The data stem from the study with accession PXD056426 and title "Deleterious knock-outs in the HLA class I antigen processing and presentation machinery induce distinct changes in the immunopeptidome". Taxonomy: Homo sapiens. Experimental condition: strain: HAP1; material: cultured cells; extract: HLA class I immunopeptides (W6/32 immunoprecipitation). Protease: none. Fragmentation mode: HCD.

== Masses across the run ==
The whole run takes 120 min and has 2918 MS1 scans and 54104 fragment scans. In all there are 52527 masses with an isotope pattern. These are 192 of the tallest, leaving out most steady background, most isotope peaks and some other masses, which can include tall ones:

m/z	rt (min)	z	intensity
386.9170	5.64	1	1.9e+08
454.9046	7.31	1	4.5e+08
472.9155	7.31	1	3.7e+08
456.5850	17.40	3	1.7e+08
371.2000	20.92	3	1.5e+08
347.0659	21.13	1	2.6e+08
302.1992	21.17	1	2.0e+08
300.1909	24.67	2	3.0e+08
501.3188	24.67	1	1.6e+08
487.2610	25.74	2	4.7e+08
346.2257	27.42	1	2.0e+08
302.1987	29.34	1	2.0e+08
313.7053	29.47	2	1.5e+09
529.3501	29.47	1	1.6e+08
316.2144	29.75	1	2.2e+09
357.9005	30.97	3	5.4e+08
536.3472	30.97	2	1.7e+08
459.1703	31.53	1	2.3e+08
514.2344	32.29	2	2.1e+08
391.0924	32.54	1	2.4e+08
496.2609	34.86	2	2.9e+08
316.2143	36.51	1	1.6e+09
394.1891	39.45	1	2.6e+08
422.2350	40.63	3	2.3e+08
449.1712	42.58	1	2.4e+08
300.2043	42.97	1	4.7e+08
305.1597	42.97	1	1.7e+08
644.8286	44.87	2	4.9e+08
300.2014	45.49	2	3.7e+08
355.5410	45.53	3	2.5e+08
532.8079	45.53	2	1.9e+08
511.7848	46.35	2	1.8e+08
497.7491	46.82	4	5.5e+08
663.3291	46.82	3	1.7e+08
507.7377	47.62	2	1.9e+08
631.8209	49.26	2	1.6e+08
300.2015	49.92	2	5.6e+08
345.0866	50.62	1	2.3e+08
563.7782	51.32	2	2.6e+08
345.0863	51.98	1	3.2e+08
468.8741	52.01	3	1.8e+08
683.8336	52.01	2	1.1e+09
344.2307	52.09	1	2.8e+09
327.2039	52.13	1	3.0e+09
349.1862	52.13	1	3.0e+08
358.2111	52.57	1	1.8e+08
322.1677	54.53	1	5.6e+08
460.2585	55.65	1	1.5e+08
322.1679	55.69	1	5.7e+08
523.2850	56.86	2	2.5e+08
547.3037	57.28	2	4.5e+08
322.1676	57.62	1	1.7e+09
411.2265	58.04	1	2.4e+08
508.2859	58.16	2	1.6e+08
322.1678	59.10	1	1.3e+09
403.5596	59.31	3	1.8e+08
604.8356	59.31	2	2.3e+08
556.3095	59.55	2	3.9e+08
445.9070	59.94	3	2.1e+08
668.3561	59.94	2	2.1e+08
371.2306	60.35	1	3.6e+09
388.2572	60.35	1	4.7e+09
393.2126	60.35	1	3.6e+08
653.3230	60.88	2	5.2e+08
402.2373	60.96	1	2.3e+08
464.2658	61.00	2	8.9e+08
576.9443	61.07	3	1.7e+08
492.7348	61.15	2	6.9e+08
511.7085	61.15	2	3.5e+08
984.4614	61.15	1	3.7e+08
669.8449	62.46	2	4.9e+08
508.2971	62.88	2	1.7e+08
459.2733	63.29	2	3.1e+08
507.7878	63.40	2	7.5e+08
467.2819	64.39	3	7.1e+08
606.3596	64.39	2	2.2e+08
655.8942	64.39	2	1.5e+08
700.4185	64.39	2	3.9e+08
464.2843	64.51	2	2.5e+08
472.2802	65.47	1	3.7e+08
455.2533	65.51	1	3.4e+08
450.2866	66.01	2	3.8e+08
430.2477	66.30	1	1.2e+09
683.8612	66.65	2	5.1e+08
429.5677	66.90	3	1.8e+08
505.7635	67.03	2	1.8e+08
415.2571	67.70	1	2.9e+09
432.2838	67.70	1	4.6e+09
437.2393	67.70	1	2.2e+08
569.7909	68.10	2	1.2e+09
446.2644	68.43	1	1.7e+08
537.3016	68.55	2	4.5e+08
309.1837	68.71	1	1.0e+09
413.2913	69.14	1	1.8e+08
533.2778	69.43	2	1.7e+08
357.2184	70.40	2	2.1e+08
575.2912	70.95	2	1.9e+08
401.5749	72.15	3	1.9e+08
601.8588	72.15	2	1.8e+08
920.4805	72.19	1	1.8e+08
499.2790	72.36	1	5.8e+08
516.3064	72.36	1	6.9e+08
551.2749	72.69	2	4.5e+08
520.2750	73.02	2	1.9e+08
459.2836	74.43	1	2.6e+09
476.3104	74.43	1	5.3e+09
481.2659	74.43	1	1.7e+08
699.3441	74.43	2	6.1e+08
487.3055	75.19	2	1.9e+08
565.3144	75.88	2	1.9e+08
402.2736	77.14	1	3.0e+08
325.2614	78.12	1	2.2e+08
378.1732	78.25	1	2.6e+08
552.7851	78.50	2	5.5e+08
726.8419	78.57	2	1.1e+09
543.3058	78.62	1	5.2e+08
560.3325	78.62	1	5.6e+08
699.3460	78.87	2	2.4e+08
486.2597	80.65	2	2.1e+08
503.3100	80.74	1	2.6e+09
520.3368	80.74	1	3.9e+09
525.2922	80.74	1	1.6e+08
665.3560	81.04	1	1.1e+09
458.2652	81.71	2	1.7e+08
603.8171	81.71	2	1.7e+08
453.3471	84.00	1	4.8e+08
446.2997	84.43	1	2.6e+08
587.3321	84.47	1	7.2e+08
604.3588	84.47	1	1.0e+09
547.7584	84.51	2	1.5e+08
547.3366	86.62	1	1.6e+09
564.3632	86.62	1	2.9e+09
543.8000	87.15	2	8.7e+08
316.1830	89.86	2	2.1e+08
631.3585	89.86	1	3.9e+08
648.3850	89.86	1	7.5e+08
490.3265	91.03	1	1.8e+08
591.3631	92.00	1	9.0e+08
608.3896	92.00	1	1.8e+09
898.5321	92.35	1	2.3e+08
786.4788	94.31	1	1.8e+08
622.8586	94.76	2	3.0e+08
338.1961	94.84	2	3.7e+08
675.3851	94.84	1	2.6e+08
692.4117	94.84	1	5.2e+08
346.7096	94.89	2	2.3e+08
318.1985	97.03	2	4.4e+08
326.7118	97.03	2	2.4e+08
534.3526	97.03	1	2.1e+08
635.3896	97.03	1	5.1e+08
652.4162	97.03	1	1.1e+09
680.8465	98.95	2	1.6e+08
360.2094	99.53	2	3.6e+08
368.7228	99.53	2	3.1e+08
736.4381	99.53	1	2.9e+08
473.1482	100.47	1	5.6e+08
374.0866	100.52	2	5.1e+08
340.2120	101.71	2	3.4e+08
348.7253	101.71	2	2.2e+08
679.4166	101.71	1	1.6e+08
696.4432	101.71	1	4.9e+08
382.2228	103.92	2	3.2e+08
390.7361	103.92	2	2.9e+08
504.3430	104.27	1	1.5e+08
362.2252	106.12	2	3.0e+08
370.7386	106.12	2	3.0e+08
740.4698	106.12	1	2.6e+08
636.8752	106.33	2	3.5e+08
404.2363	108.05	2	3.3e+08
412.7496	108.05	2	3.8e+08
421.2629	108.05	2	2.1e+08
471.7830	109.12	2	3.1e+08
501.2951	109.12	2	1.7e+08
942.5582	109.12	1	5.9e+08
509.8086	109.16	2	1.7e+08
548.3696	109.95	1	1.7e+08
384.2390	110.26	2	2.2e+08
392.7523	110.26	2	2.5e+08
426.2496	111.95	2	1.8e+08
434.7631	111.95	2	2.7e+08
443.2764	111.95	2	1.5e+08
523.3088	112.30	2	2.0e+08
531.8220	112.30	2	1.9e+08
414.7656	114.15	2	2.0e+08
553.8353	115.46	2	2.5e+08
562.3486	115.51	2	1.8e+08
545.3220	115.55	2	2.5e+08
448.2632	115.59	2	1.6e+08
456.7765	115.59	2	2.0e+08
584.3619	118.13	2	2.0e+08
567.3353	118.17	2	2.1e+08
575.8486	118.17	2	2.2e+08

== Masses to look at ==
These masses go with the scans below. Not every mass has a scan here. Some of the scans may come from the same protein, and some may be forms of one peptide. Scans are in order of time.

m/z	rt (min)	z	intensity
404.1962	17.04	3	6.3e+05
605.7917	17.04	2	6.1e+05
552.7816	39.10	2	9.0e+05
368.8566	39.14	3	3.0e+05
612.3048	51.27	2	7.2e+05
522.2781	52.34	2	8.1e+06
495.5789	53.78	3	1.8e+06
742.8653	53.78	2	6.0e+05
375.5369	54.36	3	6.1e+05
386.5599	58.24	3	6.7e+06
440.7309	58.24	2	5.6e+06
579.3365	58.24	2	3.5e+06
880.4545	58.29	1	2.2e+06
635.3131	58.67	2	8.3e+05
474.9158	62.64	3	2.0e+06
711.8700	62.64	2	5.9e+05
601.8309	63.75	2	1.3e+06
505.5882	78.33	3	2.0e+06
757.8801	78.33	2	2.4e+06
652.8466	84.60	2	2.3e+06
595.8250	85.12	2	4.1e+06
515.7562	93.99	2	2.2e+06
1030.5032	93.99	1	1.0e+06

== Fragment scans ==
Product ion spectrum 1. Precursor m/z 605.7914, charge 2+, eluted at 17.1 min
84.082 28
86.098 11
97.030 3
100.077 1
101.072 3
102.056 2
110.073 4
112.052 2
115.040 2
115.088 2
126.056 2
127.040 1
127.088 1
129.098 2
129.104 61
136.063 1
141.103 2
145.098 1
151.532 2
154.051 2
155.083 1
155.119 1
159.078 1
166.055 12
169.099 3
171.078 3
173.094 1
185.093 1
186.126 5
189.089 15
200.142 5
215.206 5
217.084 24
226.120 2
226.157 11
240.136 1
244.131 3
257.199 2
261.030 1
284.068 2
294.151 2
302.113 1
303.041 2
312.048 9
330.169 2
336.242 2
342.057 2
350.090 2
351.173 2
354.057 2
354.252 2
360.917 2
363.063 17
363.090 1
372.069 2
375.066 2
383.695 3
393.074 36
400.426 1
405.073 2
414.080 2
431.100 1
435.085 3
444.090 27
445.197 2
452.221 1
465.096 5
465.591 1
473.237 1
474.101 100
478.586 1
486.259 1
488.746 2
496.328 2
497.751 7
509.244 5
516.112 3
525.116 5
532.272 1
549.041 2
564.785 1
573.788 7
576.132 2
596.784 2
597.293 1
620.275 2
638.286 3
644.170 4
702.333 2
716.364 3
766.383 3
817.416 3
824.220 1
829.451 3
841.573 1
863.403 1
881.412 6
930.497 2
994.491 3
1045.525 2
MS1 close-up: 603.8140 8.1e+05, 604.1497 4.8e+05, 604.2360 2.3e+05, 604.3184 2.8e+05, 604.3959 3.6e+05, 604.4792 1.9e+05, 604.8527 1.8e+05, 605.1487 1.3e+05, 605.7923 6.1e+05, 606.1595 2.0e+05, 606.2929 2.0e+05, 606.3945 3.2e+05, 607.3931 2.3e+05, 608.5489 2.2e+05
Peptide call: SEIDKEGTGKM[Oxidation]
Estimated probability: 99%
Other contenders: nothing close
Peak assignments:
mz,ion
166.055,y1+ +M[Oxidation]
294.151,y2+ +K
351.173,y3+ +G
452.221,y4+ +T
509.244,y5+ +G
638.286,y6+ +E
766.383,y7+ +K
383.695,y7++
881.412,y8+ +D
994.491,y9+ +I
497.751,y9++
217.084,b2+ +SE
330.169,b3+ +I
445.197,b4+ +D
702.333,b6+ +KE
1045.525,b10+
620.275,y6-H2O+
817.416,y8-CH4SO+
863.403,y8-H2O+
930.497,y9-CH4SO+
488.746,y9-H2O++
189.089,a2+
573.788,precursor-CH4SO++
596.784,precursor-H2O++
486.259,internal EIDK
84.082,imm K-NH3
86.098,imm L/I
102.056,imm E
597.293,precursor-H2O++ iso1

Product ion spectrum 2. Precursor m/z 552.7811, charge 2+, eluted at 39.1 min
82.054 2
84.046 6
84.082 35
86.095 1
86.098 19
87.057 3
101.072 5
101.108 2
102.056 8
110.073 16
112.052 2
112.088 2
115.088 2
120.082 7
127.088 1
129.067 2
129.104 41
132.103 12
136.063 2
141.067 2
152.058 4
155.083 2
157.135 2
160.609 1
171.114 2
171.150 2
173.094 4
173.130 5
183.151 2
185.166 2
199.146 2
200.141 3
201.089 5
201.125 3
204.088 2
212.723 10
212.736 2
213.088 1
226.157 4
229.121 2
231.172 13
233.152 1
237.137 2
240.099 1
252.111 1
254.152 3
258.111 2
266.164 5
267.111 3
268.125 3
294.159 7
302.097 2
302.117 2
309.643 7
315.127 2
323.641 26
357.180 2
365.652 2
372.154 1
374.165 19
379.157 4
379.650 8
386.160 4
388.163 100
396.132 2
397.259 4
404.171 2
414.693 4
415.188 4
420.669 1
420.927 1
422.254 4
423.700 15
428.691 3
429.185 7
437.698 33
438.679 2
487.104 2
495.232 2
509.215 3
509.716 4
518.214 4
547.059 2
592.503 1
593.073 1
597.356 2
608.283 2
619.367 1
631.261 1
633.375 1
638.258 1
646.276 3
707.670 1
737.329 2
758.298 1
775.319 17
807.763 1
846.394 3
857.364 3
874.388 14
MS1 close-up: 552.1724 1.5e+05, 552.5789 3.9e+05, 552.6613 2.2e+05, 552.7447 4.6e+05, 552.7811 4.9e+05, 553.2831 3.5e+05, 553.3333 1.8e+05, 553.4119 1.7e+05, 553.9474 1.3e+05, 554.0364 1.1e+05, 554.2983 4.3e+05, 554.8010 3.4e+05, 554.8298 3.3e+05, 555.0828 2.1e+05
Peptide call: HEHNQEVVL
Estimated probability: 99%
Other contenders: nothing close
Peak assignments:
mz,ion
132.103,y1+ +L
231.172,y2+ +V
267.111,b2+ +HE
404.171,b3+ +H
518.214,b4+ +N
646.276,b5+ +Q
323.641,b5++
775.319,b6+ +E
388.163,b6++
874.388,b7+ +V
437.698,b7++
386.160,b3-H2O+
315.127,b5-NH3++
758.298,b6-NH3+
379.157,b6-H2O++
379.650,b6-NH3++
857.364,b7-NH3+
428.691,b7-H2O++
429.185,b7-NH3++
846.394,a7+
171.150,internal VV-CO
199.146,internal VV
201.125,internal EV-CO
229.121,internal EV
240.099,internal QE-H2O
252.111,internal HN
258.111,internal QE
357.180,internal QEV
372.154,internal NQE
509.215,internal EHNQ
84.046,imm E-H2O
86.095,imm L/I
87.057,imm N
101.072,imm Q
102.056,imm E
110.073,imm H

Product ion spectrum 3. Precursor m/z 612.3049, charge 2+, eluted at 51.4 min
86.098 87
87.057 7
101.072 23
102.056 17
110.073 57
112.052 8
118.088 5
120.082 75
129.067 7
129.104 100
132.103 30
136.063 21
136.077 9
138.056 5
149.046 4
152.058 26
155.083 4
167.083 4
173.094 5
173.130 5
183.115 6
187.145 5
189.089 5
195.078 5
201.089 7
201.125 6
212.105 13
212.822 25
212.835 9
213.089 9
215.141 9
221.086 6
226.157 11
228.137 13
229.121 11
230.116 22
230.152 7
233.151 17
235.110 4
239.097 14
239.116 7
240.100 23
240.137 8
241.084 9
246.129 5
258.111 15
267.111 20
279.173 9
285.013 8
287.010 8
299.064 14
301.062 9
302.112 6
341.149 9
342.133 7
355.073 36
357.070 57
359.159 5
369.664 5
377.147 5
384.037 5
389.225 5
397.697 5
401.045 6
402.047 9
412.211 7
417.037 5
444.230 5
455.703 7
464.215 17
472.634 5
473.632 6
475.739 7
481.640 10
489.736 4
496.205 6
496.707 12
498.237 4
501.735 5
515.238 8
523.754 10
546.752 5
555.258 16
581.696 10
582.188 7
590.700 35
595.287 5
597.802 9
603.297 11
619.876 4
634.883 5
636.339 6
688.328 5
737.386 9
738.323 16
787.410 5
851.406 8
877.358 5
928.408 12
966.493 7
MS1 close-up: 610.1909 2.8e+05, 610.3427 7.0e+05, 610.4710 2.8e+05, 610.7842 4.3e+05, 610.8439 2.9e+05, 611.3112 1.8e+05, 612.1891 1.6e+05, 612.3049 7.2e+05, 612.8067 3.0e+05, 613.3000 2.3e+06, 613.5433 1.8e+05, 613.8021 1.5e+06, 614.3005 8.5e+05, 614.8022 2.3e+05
Peptide call: QETQTKNDFL
Estimated probability: 99%
Other contenders: nothing close
Peak assignments:
mz,ion
132.103,y1+ +L
279.173,y2+ +F
636.339,y5+ +KND
737.386,y6+ +T
966.493,y8+ +TQ
258.111,b2+ +QE
359.159,b3+ +T
546.752,b9++
240.100,b2-H2O+
241.084,b2-NH3+
341.149,b3-H2O+
342.133,b3-NH3+
928.408,b8-NH3+
464.215,b8-H2O++
101.072,a1+
230.116,a2+
603.297,precursor-H2O++
377.147,internal NDF
86.098,imm L/I
87.057,imm N
102.056,imm E
120.082,imm F

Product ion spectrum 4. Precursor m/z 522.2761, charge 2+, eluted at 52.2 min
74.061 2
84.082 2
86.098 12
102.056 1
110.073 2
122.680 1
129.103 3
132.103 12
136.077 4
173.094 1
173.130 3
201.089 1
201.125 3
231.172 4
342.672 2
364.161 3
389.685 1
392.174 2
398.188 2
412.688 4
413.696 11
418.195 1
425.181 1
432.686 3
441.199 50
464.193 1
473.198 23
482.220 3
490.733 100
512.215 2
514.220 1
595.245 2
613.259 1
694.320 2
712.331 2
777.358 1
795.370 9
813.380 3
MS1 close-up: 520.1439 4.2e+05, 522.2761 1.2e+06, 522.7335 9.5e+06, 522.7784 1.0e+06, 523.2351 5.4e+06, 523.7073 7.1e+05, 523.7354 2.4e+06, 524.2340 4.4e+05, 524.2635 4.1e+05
Peptide call: AESHSTVTVL
Estimated probability: 99%
Other contenders: nothing close
Peak assignments:
mz,ion
132.103,y1+ +L
231.172,y2+ +V
201.089,b2+ +AE
425.181,b4+ +SH
512.215,b5+ +S
613.259,b6+ +T
712.331,b7+ +V
813.380,b8+ +T
694.320,b7-H2O+
795.370,b8-H2O+
398.188,b8-H2O++
173.094,a2+
74.061,imm T
86.098,imm L/I
102.056,imm E
110.073,imm H

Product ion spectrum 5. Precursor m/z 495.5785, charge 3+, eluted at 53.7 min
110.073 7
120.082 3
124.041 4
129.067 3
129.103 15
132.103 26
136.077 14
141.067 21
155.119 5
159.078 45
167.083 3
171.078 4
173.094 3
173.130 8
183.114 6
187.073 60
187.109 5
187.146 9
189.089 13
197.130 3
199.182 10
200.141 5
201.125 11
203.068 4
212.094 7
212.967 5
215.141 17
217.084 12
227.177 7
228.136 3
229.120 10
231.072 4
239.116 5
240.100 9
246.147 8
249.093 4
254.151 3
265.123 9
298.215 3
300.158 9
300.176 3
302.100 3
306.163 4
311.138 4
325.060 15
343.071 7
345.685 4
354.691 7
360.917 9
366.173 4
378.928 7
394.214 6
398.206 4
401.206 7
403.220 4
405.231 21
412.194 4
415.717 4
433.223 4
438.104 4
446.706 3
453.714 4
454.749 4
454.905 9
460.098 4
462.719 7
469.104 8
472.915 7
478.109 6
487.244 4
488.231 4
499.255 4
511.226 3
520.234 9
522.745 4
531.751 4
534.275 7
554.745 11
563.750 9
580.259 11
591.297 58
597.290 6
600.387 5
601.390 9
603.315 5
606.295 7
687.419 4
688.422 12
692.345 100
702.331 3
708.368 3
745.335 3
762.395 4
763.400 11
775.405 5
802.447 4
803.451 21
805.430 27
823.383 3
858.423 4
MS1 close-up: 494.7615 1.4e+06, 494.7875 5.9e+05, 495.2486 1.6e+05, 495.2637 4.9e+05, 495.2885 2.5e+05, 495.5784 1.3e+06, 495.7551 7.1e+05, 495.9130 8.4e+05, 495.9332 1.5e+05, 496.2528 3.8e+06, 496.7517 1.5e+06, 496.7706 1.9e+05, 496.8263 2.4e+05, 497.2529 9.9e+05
Peptide call: REFM[Oxidation]KDTDSINL
Estimated probability: 99%
Other contenders: nothing close
Peak assignments:
mz,ion
132.103,y1+ +L
246.147,y2+ +N
433.223,b3+ +REF
580.259,b4+ +M[Oxidation]
823.383,b6+ +KD
412.194,b6++
462.719,b7++ +T
520.234,b8++ +D
563.750,b9++ +S
228.136,y2-H2O+
229.120,y2-NH3+
453.714,b7-H2O++
511.226,b8-H2O++
554.745,b9-H2O++
405.231,a3+
120.082,imm F
Probable co-eluting peptide: GEDSGARALL, charge 2, m/z 494.76; its peaks: b2+ 187.073, b3+ 302.100, y6+ 600.387, y7+ 687.419, y8+ 802.447

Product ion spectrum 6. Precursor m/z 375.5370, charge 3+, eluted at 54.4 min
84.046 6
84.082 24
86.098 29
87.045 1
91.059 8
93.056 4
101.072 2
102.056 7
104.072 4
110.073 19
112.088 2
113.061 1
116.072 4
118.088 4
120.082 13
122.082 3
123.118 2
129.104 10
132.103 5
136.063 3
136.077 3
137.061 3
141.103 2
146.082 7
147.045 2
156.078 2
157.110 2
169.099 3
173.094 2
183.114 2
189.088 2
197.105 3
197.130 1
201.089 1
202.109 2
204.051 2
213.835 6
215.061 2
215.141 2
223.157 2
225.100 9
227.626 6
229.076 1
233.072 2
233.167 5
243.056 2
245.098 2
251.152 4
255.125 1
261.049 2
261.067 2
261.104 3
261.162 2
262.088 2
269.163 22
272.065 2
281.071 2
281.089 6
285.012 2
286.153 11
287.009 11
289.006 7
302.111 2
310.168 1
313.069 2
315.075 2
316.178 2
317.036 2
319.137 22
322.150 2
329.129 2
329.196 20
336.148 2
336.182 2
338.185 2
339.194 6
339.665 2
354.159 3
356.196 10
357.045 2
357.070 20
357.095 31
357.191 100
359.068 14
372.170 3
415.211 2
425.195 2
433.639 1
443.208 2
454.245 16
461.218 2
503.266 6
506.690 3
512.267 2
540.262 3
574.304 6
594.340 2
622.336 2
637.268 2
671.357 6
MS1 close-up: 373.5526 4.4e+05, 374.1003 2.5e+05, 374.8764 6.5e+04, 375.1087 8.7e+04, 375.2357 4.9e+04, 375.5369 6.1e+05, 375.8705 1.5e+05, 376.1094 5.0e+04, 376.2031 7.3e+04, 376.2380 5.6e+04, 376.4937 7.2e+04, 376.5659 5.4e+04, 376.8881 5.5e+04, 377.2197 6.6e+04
Peptide call: REAPPAFSHL
Estimated probability: 99%
Other contenders: nothing close
Peak assignments:
mz,ion
132.103,y1+ +L
269.163,y2+ +H
356.196,y3+ +S
503.266,y4+ +F
574.304,y5+ +A
671.357,y6+ +P
336.182,y6++
286.153,b2+ +RE
357.191,b3+ +A
454.245,b4+ +P
227.626,b4++
622.336,b6+ +PA
251.152,y2-H2O+
338.185,y3-H2O+
329.196,a3+
594.340,a6+
141.103,internal AP-CO
169.099,internal AP
173.094,internal EA-CO
197.105,internal SH-CO
201.089,internal EA
225.100,internal SH
354.159,internal FSH-H2O
372.170,internal FSH
443.208,internal AFSH
540.262,internal PAFSH
84.046,imm E-H2O
86.098,imm L/I
102.056,imm E
110.073,imm H
112.088,imm R-NH3
120.082,imm F

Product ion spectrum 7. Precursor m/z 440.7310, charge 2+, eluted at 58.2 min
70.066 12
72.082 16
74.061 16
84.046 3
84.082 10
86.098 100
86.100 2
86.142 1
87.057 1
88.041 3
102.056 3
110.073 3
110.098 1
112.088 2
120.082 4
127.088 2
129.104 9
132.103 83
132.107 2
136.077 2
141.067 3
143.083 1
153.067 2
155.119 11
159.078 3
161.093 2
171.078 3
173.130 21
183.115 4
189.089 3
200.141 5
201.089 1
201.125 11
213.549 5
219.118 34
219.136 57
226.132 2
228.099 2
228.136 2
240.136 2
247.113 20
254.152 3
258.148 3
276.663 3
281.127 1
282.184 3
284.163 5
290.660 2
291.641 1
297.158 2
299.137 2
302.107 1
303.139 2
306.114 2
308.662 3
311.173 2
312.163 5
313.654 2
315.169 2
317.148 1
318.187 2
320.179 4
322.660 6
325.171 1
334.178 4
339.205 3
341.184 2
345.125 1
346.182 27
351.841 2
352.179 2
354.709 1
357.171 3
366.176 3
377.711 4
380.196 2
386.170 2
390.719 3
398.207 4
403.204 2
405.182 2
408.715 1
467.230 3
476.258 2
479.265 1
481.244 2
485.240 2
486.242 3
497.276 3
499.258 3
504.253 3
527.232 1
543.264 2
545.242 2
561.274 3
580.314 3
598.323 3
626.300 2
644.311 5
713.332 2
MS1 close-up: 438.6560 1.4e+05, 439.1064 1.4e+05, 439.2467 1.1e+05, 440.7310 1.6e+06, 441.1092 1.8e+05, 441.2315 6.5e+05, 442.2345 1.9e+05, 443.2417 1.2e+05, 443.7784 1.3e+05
Peptide call: M[Oxidation]VVGTGTSL
Estimated probability: 99%
Other contenders: nothing close
Peak assignments:
mz,ion
132.103,y1+ +L
219.136,y2+ +S
247.113,b2+ +M[Oxidation]V
346.182,b3+ +V
403.204,b4+ +G
504.253,b5+ +T
561.274,b6+ +G
201.125,y2-H2O+
183.115,b2-CH4SO+
282.184,b3-CH4SO+
339.205,b4-CH4SO+
486.242,b5-H2O+
497.276,b6-CH4SO+
543.264,b6-H2O+
598.323,b7-CH4SO+
644.311,b7-H2O+
219.118,a2+
318.187,a3+
476.258,a5+
141.067,internal GT-H2O
159.078,internal GT
161.093,internal TS-CO
171.078,internal TS-H2O
189.089,internal TS
240.136,internal VGT-H2O
258.148,internal VGT
315.169,internal VGTG
317.148,internal GTGT
72.082,imm V
74.061,imm T
86.098,imm L/I

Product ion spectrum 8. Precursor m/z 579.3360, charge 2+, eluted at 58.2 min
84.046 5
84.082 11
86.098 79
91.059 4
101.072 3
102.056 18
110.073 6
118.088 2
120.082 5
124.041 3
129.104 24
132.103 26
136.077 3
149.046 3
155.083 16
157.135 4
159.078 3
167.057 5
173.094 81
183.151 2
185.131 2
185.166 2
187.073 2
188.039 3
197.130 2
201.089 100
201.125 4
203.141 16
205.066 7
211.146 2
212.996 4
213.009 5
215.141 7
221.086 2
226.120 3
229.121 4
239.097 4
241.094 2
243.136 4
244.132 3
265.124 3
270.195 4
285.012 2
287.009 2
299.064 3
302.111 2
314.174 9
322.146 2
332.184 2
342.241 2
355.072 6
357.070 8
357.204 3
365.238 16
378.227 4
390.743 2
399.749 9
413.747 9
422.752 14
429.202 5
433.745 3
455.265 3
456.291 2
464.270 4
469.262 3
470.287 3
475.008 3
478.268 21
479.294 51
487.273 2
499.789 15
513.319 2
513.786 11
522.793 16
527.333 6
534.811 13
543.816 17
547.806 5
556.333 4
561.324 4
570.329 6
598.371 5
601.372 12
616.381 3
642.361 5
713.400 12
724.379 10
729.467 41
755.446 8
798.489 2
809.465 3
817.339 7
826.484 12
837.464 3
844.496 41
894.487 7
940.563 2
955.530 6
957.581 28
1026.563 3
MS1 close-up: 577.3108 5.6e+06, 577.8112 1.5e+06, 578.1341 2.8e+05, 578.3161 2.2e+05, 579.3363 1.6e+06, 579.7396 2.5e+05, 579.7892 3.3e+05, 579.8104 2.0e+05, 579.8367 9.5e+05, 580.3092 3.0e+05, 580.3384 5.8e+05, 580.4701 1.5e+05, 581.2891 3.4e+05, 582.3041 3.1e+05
Peptide call: AELDKRIEAL
Estimated probability: 99%
Other contenders: nothing close
Peak assignments:
mz,ion
132.103,y1+ +L
203.141,y2+ +A
332.184,y3+ +E
601.372,y5+ +RI
729.467,y6+ +K
365.238,y6++
844.496,y7+ +D
422.752,y7++
957.581,y8+ +L
479.294,y8++
543.816,y9++ +E
201.089,b2+ +AE
314.174,b3+ +L
429.202,b4+ +D
713.400,b6+ +KR
357.204,b6++
826.484,b7+ +I
413.747,b7++
955.530,b8+ +E
478.268,b8++
1026.563,b9+ +A
513.786,b9++
185.131,y2-H2O+
470.287,y8-H2O++
534.811,y9-H2O++
809.465,b7-NH3+
469.262,b8-H2O++
173.094,a2+
798.489,a7+
570.329,precursor-H2O++
201.125,internal LD-CO
215.141,internal EL-CO
229.121,internal LD
243.136,internal EL
244.132,internal DK
270.195,internal RI
513.319,internal LDKR
527.333,internal KRIE
84.046,imm E-H2O
84.082,imm K-NH3
86.098,imm L/I
102.056,imm E

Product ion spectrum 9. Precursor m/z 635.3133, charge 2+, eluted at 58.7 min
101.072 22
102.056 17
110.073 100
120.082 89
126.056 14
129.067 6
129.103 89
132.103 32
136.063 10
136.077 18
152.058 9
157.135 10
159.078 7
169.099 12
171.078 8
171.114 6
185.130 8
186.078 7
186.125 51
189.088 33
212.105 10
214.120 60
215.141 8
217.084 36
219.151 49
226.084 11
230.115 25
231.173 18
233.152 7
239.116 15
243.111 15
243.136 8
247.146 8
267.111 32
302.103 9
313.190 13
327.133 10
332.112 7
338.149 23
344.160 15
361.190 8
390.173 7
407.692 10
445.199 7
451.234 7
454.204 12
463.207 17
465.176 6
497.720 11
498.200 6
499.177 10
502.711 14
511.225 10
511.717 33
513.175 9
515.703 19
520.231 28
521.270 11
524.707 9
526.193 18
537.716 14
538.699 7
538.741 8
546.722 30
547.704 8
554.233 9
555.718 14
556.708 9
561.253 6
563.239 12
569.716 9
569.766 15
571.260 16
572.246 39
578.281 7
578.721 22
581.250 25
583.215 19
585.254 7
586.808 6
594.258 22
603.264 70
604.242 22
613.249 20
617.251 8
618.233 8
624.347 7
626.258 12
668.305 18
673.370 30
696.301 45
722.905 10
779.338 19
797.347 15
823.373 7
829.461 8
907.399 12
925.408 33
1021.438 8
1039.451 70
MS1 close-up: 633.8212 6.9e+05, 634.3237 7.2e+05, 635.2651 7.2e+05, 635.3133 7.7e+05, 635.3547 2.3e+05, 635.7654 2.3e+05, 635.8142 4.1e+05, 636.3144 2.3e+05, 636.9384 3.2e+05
Peptide call: SEDGHGITQNVL
Estimated probability: 99%
Other contenders: nothing close
Peak assignments:
mz,ion
132.103,y1+ +L
231.173,y2+ +V
217.084,b2+ +SE
332.112,b3+ +D
526.193,b5+ +GH
583.215,b6+ +G
696.301,b7+ +I
797.347,b8+ +T
925.408,b9+ +Q
463.207,b9++
1039.451,b10+ +N
520.231,b10++
569.766,b11++ +V
779.338,b8-H2O+
390.173,b8-H2O++
907.399,b9-H2O+
454.204,b9-H2O++
1021.438,b10-H2O+
511.225,b10-H2O++
511.717,b10-NH3++
561.253,b11-NH3++
189.088,a2+
498.200,a5+
668.305,a7+
302.103,internal EDG
344.160,internal TQN
101.072,imm Q
102.056,imm E
110.073,imm H

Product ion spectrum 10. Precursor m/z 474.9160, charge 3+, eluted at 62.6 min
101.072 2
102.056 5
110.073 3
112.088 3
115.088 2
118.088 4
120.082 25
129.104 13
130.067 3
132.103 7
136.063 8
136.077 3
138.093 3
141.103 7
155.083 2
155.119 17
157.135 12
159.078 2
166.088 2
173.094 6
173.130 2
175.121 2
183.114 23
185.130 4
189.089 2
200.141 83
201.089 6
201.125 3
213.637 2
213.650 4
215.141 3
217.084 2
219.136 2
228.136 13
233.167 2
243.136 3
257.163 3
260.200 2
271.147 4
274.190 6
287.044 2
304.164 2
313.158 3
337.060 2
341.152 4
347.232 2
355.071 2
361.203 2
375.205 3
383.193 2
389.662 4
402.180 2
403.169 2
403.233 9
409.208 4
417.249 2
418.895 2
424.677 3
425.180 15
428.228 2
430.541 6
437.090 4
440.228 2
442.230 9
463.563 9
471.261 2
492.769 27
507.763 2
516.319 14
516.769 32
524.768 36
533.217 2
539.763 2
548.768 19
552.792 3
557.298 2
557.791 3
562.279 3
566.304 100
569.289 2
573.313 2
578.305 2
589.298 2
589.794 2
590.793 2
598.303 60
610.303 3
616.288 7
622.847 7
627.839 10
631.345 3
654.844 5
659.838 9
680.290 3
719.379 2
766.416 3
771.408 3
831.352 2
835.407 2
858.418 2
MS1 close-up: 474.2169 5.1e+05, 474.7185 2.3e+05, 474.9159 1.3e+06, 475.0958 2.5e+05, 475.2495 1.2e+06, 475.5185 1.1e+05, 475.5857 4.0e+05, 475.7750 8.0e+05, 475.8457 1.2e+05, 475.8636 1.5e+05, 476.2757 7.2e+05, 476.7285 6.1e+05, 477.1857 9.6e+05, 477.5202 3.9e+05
Peptide call: NLFGRGM[Oxidation]DIERV
Estimated probability: 99%
Other contenders: nothing close
Peak assignments:
mz,ion
118.088,y1+ +V
274.190,y2+ +R
403.233,y3+ +E
516.319,y4+ +I
631.345,y5+ +D
835.407,y7+ +GM[Oxidation]
524.768,y9++ +GR
598.303,y10++ +F
654.844,y11++ +L
228.136,b2+ +NL
375.205,b3+ +F
257.163,y2-NH3+
771.408,y7-CH4SO+
492.769,y9-CH4SO++
566.304,y10-CH4SO++
589.298,y10-H2O++
589.794,y10-NH3++
622.847,y11-CH4SO++
200.141,a2+
361.203,internal FGR
102.056,imm E
112.088,imm R-NH3
120.082,imm F

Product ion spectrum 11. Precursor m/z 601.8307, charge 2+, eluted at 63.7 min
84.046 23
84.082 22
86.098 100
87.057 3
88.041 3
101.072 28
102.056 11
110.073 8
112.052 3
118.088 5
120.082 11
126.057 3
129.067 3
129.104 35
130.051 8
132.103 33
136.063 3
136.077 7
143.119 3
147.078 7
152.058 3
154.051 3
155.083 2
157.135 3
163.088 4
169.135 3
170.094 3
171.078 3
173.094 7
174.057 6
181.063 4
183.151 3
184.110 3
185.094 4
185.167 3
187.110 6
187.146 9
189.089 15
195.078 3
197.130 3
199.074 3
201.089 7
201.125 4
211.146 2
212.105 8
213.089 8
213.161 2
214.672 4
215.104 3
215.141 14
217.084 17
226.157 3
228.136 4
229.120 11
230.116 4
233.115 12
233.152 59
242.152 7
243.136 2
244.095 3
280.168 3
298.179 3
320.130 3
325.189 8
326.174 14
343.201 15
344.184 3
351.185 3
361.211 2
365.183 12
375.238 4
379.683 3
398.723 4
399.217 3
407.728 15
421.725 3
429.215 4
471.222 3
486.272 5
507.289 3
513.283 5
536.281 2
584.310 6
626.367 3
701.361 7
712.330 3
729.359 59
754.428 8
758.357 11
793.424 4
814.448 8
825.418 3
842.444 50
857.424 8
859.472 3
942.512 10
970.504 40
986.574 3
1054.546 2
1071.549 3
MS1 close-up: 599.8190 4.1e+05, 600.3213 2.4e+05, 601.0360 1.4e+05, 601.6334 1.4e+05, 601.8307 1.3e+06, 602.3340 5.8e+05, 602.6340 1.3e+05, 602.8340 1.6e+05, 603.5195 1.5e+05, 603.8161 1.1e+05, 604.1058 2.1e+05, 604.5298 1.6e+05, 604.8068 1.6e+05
Peptide call: SELRNEIQTL
Estimated probability: 99%
Other contenders: nothing close
Peak assignments:
mz,ion
132.103,y1+ +L
233.152,y2+ +T
361.211,y3+ +Q
986.574,y8+
217.084,b2+ +SE
486.272,b4+ +LR
729.359,b6+ +NE
365.183,b6++
842.444,b7+ +I
421.725,b7++
970.504,b8+ +Q
1071.549,b9+ +T
536.281,b9++
215.141,y2-H2O+
343.201,y3-H2O+
344.184,y3-NH3+
199.074,b2-H2O+
712.330,b6-NH3+
825.418,b7-NH3+
189.089,a2+
701.361,a6+
814.448,a7+
942.512,a8+
212.105,internal QT-H2O
230.116,internal QT
242.152,internal IQ
243.136,internal EL
244.095,internal NE
513.283,internal ELRN
84.046,imm E-H2O
86.098,imm L/I
87.057,imm N
101.072,imm Q
102.056,imm E

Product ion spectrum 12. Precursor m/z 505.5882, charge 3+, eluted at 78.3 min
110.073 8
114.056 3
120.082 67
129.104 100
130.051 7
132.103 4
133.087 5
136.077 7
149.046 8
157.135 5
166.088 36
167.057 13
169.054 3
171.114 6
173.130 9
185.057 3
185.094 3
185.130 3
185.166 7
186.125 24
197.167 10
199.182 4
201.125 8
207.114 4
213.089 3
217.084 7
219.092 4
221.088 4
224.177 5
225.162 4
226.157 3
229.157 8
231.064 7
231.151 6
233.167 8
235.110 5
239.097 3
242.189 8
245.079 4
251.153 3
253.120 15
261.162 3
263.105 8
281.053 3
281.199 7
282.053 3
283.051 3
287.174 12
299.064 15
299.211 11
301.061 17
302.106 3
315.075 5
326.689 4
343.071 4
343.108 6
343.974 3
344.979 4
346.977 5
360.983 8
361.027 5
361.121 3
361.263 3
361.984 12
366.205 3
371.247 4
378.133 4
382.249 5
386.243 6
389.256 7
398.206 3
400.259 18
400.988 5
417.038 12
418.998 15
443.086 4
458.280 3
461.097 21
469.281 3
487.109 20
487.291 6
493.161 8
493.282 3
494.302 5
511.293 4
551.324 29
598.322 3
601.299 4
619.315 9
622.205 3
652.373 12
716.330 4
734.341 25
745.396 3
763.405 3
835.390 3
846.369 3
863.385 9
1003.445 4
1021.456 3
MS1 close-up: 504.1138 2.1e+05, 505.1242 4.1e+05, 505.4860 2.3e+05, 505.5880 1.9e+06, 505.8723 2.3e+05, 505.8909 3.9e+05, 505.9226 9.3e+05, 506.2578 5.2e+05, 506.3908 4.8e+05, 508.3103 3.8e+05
Peptide call: KLFDDDETGKISF
Estimated probability: 99%
Other contenders: nothing close
Peak assignments:
mz,ion
166.088,y1+ +F
253.120,y2+ +S
366.205,y3+ +I
494.302,y4+ +K
551.324,y5+ +G
652.373,y6+ +T
326.689,y6++
242.189,b2+ +KL
389.256,b3+ +F
619.315,b5+ +DD
734.341,b6+ +D
863.385,b7+ +E
1021.456,b9+ +TG
235.110,y2-H2O+
763.405,y7-H2O+
224.177,b2-H2O+
225.162,b2-NH3+
371.247,b3-H2O+
186.125,b3-H2O++
601.299,b5-H2O+
716.330,b6-H2O+
1003.445,b9-H2O+
361.263,a3+
835.390,a7+
287.174,internal TGK
299.211,internal GKI
378.133,internal FDD
386.243,internal GKIS
400.259,internal TGKI
493.161,internal FDDD
120.082,imm F

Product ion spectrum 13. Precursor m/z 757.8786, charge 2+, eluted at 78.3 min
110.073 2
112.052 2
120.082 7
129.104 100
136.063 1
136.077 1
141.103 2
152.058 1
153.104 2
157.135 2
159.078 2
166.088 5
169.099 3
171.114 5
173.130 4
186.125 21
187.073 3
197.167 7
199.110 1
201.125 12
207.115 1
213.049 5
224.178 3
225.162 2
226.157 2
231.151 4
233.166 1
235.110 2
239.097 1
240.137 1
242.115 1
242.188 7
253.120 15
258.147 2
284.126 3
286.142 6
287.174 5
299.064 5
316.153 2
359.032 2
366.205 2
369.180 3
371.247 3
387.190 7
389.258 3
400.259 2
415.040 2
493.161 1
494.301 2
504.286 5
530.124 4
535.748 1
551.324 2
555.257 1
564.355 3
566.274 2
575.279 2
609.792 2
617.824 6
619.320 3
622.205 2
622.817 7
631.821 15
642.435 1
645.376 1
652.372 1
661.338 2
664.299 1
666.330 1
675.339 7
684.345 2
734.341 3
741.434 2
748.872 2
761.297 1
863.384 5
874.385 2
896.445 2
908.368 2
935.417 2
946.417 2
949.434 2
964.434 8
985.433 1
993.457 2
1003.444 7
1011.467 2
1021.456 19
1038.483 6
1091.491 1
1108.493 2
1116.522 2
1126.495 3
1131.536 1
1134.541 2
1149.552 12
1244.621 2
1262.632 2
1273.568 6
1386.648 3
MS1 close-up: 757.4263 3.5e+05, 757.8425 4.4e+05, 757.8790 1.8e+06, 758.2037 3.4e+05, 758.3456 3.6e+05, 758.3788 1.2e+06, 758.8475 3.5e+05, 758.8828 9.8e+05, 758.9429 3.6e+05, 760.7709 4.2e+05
The same neutral mass as scan 12, in a different charge state and at about the same time. The peaks in common include that scan's b7+, b9+, y1+, y2+, y3+, y4+, y5+ and y6+.
Peptide call: KLFDDDETGKISF
Estimated probability: 99%
Other contenders: nothing close
Peak assignments:
mz,ion
166.088,y1+ +F
253.120,y2+ +S
366.205,y3+ +I
494.301,y4+ +K
551.324,y5+ +G
652.372,y6+ +T
896.445,y8+ +DE
1011.467,y9+ +D
1126.495,y10+ +D
1273.568,y11+ +F
1386.648,y12+ +L
242.188,b2+ +KL
389.258,b3+ +F
504.286,b4+ +D
619.320,b5+ +D
734.341,b6+ +D
863.384,b7+ +E
964.434,b8+ +T
1021.456,b9+ +G
1149.552,b10+ +K
575.279,b10++
1262.632,b11+ +I
631.821,b11++
675.339,b12++ +S
235.110,y2-H2O+
993.457,y9-H2O+
1108.493,y10-H2O+
224.178,b2-H2O+
225.162,b2-NH3+
371.247,b3-H2O+
946.417,b8-H2O+
1003.444,b9-H2O+
1131.536,b10-H2O+
566.274,b10-H2O++
1244.621,b11-H2O+
622.817,b11-H2O++
666.330,b12-H2O++
748.872,precursor-H2O++
287.174,internal TGK
400.259,internal TGKI
493.161,internal FDDD
120.082,imm F

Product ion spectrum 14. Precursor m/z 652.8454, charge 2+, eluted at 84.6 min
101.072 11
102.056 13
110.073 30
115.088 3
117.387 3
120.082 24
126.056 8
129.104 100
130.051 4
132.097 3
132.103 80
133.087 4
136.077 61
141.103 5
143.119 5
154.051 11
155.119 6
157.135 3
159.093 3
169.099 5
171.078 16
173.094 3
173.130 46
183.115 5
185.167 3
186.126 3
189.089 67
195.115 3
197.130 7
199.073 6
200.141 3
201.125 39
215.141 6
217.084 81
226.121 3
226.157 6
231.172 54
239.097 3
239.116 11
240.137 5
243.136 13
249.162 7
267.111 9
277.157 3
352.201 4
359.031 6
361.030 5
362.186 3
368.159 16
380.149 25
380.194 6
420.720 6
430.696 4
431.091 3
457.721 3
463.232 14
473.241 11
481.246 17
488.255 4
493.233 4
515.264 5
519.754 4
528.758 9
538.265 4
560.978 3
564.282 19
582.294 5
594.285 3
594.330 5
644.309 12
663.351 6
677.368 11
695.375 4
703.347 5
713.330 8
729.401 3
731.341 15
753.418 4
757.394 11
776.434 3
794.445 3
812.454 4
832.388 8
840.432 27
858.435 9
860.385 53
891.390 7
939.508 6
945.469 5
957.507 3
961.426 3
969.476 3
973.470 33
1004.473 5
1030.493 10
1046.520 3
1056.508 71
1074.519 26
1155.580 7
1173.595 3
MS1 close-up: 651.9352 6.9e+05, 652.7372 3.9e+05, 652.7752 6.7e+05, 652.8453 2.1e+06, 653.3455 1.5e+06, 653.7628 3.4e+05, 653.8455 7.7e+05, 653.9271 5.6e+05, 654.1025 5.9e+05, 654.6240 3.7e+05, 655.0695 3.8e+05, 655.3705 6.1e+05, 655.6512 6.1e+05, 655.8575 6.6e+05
Peptide call: SEYITHEITVL
Estimated probability: 99%
Other contenders: nothing close
Peak assignments:
mz,ion
132.103,y1+ +L
231.172,y2+ +V
812.454,y7+
217.084,b2+ +SE
380.149,b3+ +Y
493.233,b4+ +I
594.285,b5+ +T
731.341,b6+ +H
860.385,b7+ +E
430.696,b7++
973.470,b8+ +I
1074.519,b9+ +T
1173.595,b10+ +V
794.445,y7-H2O+
199.073,b2-H2O+
713.330,b6-H2O+
1056.508,b9-H2O+
528.758,b9-H2O++
1155.580,b10-H2O+
189.089,a2+
703.347,a6+
832.388,a7+
945.469,a8+
1046.520,a9+
173.130,internal TV-CO
183.115,internal TV-H2O
197.130,internal IT-H2O
201.125,internal TV
215.141,internal IT
239.116,internal TH
243.136,internal EI
249.162,internal YI-CO
267.111,internal HE
277.157,internal YI
352.201,internal ITH
362.186,internal HEI-H2O
368.159,internal THE
380.194,internal HEI
481.246,internal ITHE
515.264,internal YITH
102.056,imm E
110.073,imm H
136.077,imm Y

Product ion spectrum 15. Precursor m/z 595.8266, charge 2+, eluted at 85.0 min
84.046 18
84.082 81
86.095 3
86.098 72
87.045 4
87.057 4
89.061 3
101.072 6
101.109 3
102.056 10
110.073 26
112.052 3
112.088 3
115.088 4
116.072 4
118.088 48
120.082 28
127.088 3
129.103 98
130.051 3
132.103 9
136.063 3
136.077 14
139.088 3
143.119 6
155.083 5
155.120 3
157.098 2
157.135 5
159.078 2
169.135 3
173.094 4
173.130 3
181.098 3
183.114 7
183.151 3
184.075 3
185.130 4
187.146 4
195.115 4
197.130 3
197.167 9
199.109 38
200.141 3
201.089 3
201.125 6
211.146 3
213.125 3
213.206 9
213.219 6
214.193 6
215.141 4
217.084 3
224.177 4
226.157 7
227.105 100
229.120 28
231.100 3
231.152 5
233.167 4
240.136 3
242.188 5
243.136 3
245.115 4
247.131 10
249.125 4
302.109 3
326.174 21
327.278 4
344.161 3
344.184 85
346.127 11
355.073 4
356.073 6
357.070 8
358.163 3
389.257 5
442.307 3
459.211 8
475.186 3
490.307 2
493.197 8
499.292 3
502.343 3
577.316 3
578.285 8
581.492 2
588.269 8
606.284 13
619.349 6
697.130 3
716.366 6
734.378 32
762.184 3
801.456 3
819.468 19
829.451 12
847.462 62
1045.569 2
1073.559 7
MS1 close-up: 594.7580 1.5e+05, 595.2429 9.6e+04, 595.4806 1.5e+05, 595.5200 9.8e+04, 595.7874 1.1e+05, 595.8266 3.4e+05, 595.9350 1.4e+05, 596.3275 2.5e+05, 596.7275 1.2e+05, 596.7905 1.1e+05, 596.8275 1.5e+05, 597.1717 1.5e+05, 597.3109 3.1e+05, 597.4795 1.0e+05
Peptide call: KIFTEDLPEV
Estimated probability: 99%
Other contenders: nothing close
Peak assignments:
mz,ion
118.088,y1+ +V
247.131,y2+ +E
344.184,y3+ +P
242.188,b2+ +KI
389.257,b3+ +F
490.307,b4+ +T
619.349,b5+ +E
734.378,b6+ +D
847.462,b7+ +L
1073.559,b9+ +PE
229.120,y2-H2O+
326.174,y3-H2O+
224.177,b2-H2O+
716.366,b6-H2O+
829.451,b7-H2O+
101.109,a1+
214.193,a2+
819.468,a7+
1045.569,a9+
346.127,internal TED
358.163,internal EDL
459.211,internal TEDL
493.197,internal FTED
84.046,imm E-H2O
84.082,imm K-NH3
86.098,imm L/I
102.056,imm E
120.082,imm F

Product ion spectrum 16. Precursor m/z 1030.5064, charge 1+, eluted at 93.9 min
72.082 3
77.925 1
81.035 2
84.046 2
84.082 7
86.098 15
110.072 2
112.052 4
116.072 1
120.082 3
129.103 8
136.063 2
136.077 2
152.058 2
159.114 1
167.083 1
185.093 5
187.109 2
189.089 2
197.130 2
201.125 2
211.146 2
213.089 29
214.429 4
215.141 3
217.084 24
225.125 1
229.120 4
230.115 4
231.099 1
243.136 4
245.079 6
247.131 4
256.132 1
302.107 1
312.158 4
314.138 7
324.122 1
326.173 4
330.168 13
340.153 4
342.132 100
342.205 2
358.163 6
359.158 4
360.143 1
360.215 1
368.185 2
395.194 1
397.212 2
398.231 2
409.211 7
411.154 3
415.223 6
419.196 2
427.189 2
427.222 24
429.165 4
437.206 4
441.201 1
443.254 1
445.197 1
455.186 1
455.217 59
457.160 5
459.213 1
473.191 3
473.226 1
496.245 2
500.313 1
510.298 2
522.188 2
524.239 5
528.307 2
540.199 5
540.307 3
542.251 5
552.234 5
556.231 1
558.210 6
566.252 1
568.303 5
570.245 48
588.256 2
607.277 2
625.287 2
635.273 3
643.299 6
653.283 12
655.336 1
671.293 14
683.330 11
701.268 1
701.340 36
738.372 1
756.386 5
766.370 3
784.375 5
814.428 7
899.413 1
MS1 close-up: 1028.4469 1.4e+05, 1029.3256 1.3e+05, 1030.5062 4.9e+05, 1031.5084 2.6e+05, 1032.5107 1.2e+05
Peptide call: SELPDEIDI
Estimated probability: 99%
Other contenders: nothing close
Peak assignments:
mz,ion
247.131,y2+ +DI
360.215,y3+ +I
701.340,y6+ +PDE
814.428,y7+ +L
217.084,b2+ +SE
330.168,b3+ +L
427.222,b4+ +P
542.251,b5+ +D
671.293,b6+ +E
784.375,b7+ +I
899.413,b8+ +D
229.120,y2-H2O+
342.205,y3-H2O+
683.330,y6-H2O+
409.211,b4-H2O+
524.239,b5-H2O+
653.283,b6-H2O+
766.370,b7-H2O+
189.089,a2+
643.299,a6+
756.386,a7+
324.122,internal PDE-H2O
326.173,internal LPD
340.153,internal DEI-H2O
342.132,internal PDE
358.163,internal DEI
455.217,internal ELPD
473.191,internal DEID
570.245,internal PDEID
84.046,imm E-H2O
86.098,imm L/I

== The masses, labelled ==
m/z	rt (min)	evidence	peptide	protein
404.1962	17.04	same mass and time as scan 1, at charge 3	SEIDKEGTGKM[Oxidation]	CETN2
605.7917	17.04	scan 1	SEIDKEGTGKM[Oxidation]	CETN2
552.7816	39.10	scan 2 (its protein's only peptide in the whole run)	HEHNQEVVL	GKAP1 (rests on one peptide)
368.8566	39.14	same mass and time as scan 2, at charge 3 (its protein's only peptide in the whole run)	HEHNQEVVL	GKAP1 (rests on one peptide)
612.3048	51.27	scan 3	QETQTKNDFL	KIF15
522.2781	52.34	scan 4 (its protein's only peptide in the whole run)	AESHSTVTVL	IGFBPL1 (rests on one peptide)
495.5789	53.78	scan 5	REFM[Oxidation]KDTDSINL	XPO1
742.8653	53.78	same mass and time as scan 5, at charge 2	REFM[Oxidation]KDTDSINL	XPO1
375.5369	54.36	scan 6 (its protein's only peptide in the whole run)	REAPPAFSHL	SERTAD2 (rests on one peptide)
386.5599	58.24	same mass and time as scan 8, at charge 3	AELDKRIEAL	CCDC9
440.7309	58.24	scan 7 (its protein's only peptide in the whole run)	M[Oxidation]VVGTGTSL	KRTCAP2 (rests on one peptide)
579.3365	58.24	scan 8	AELDKRIEAL	CCDC9
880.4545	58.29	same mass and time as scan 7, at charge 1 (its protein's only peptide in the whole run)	M[Oxidation]VVGTGTSL	KRTCAP2 (rests on one peptide)
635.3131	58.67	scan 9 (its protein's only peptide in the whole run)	SEDGHGITQNVL	DIS3L2 (rests on one peptide)
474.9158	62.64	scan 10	NLFGRGM[Oxidation]DIERV	DDX39B (or a close relative)
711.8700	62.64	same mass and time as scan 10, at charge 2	NLFGRGM[Oxidation]DIERV	DDX39B (or a close relative)
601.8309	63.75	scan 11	SELRNEIQTL	KIF15
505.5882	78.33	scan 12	KLFDDDETGKISF	CETN2
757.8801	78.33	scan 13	KLFDDDETGKISF	CETN2
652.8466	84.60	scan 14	SEYITHEITVL	BUB1B
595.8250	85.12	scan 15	KIFTEDLPEV	VPS39
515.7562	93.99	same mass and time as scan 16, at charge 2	SELPDEIDI	DDX39B
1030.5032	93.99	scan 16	SELPDEIDI	DDX39B

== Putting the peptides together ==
- Scans 1, 12 and 13: 2 peptides of Centrin-2 (CETN2, P41208). These scans cover residues 74-84 and 111-123 of its 172 residues.
- Scans 3 and 11: 2 peptides of Kinesin-like protein KIF15 (KIF15, Q9NS87). These scans cover residues 491-500 and 787-796 of its 1388 residues.
- Scans 10 and 16: 2 peptides of Spliceosome RNA helicase DDX39B (DDX39B, Q13838). These scans cover residues 345-356 and 412-420 of its 428 residues. 1 of the peptides could also come from a close relative.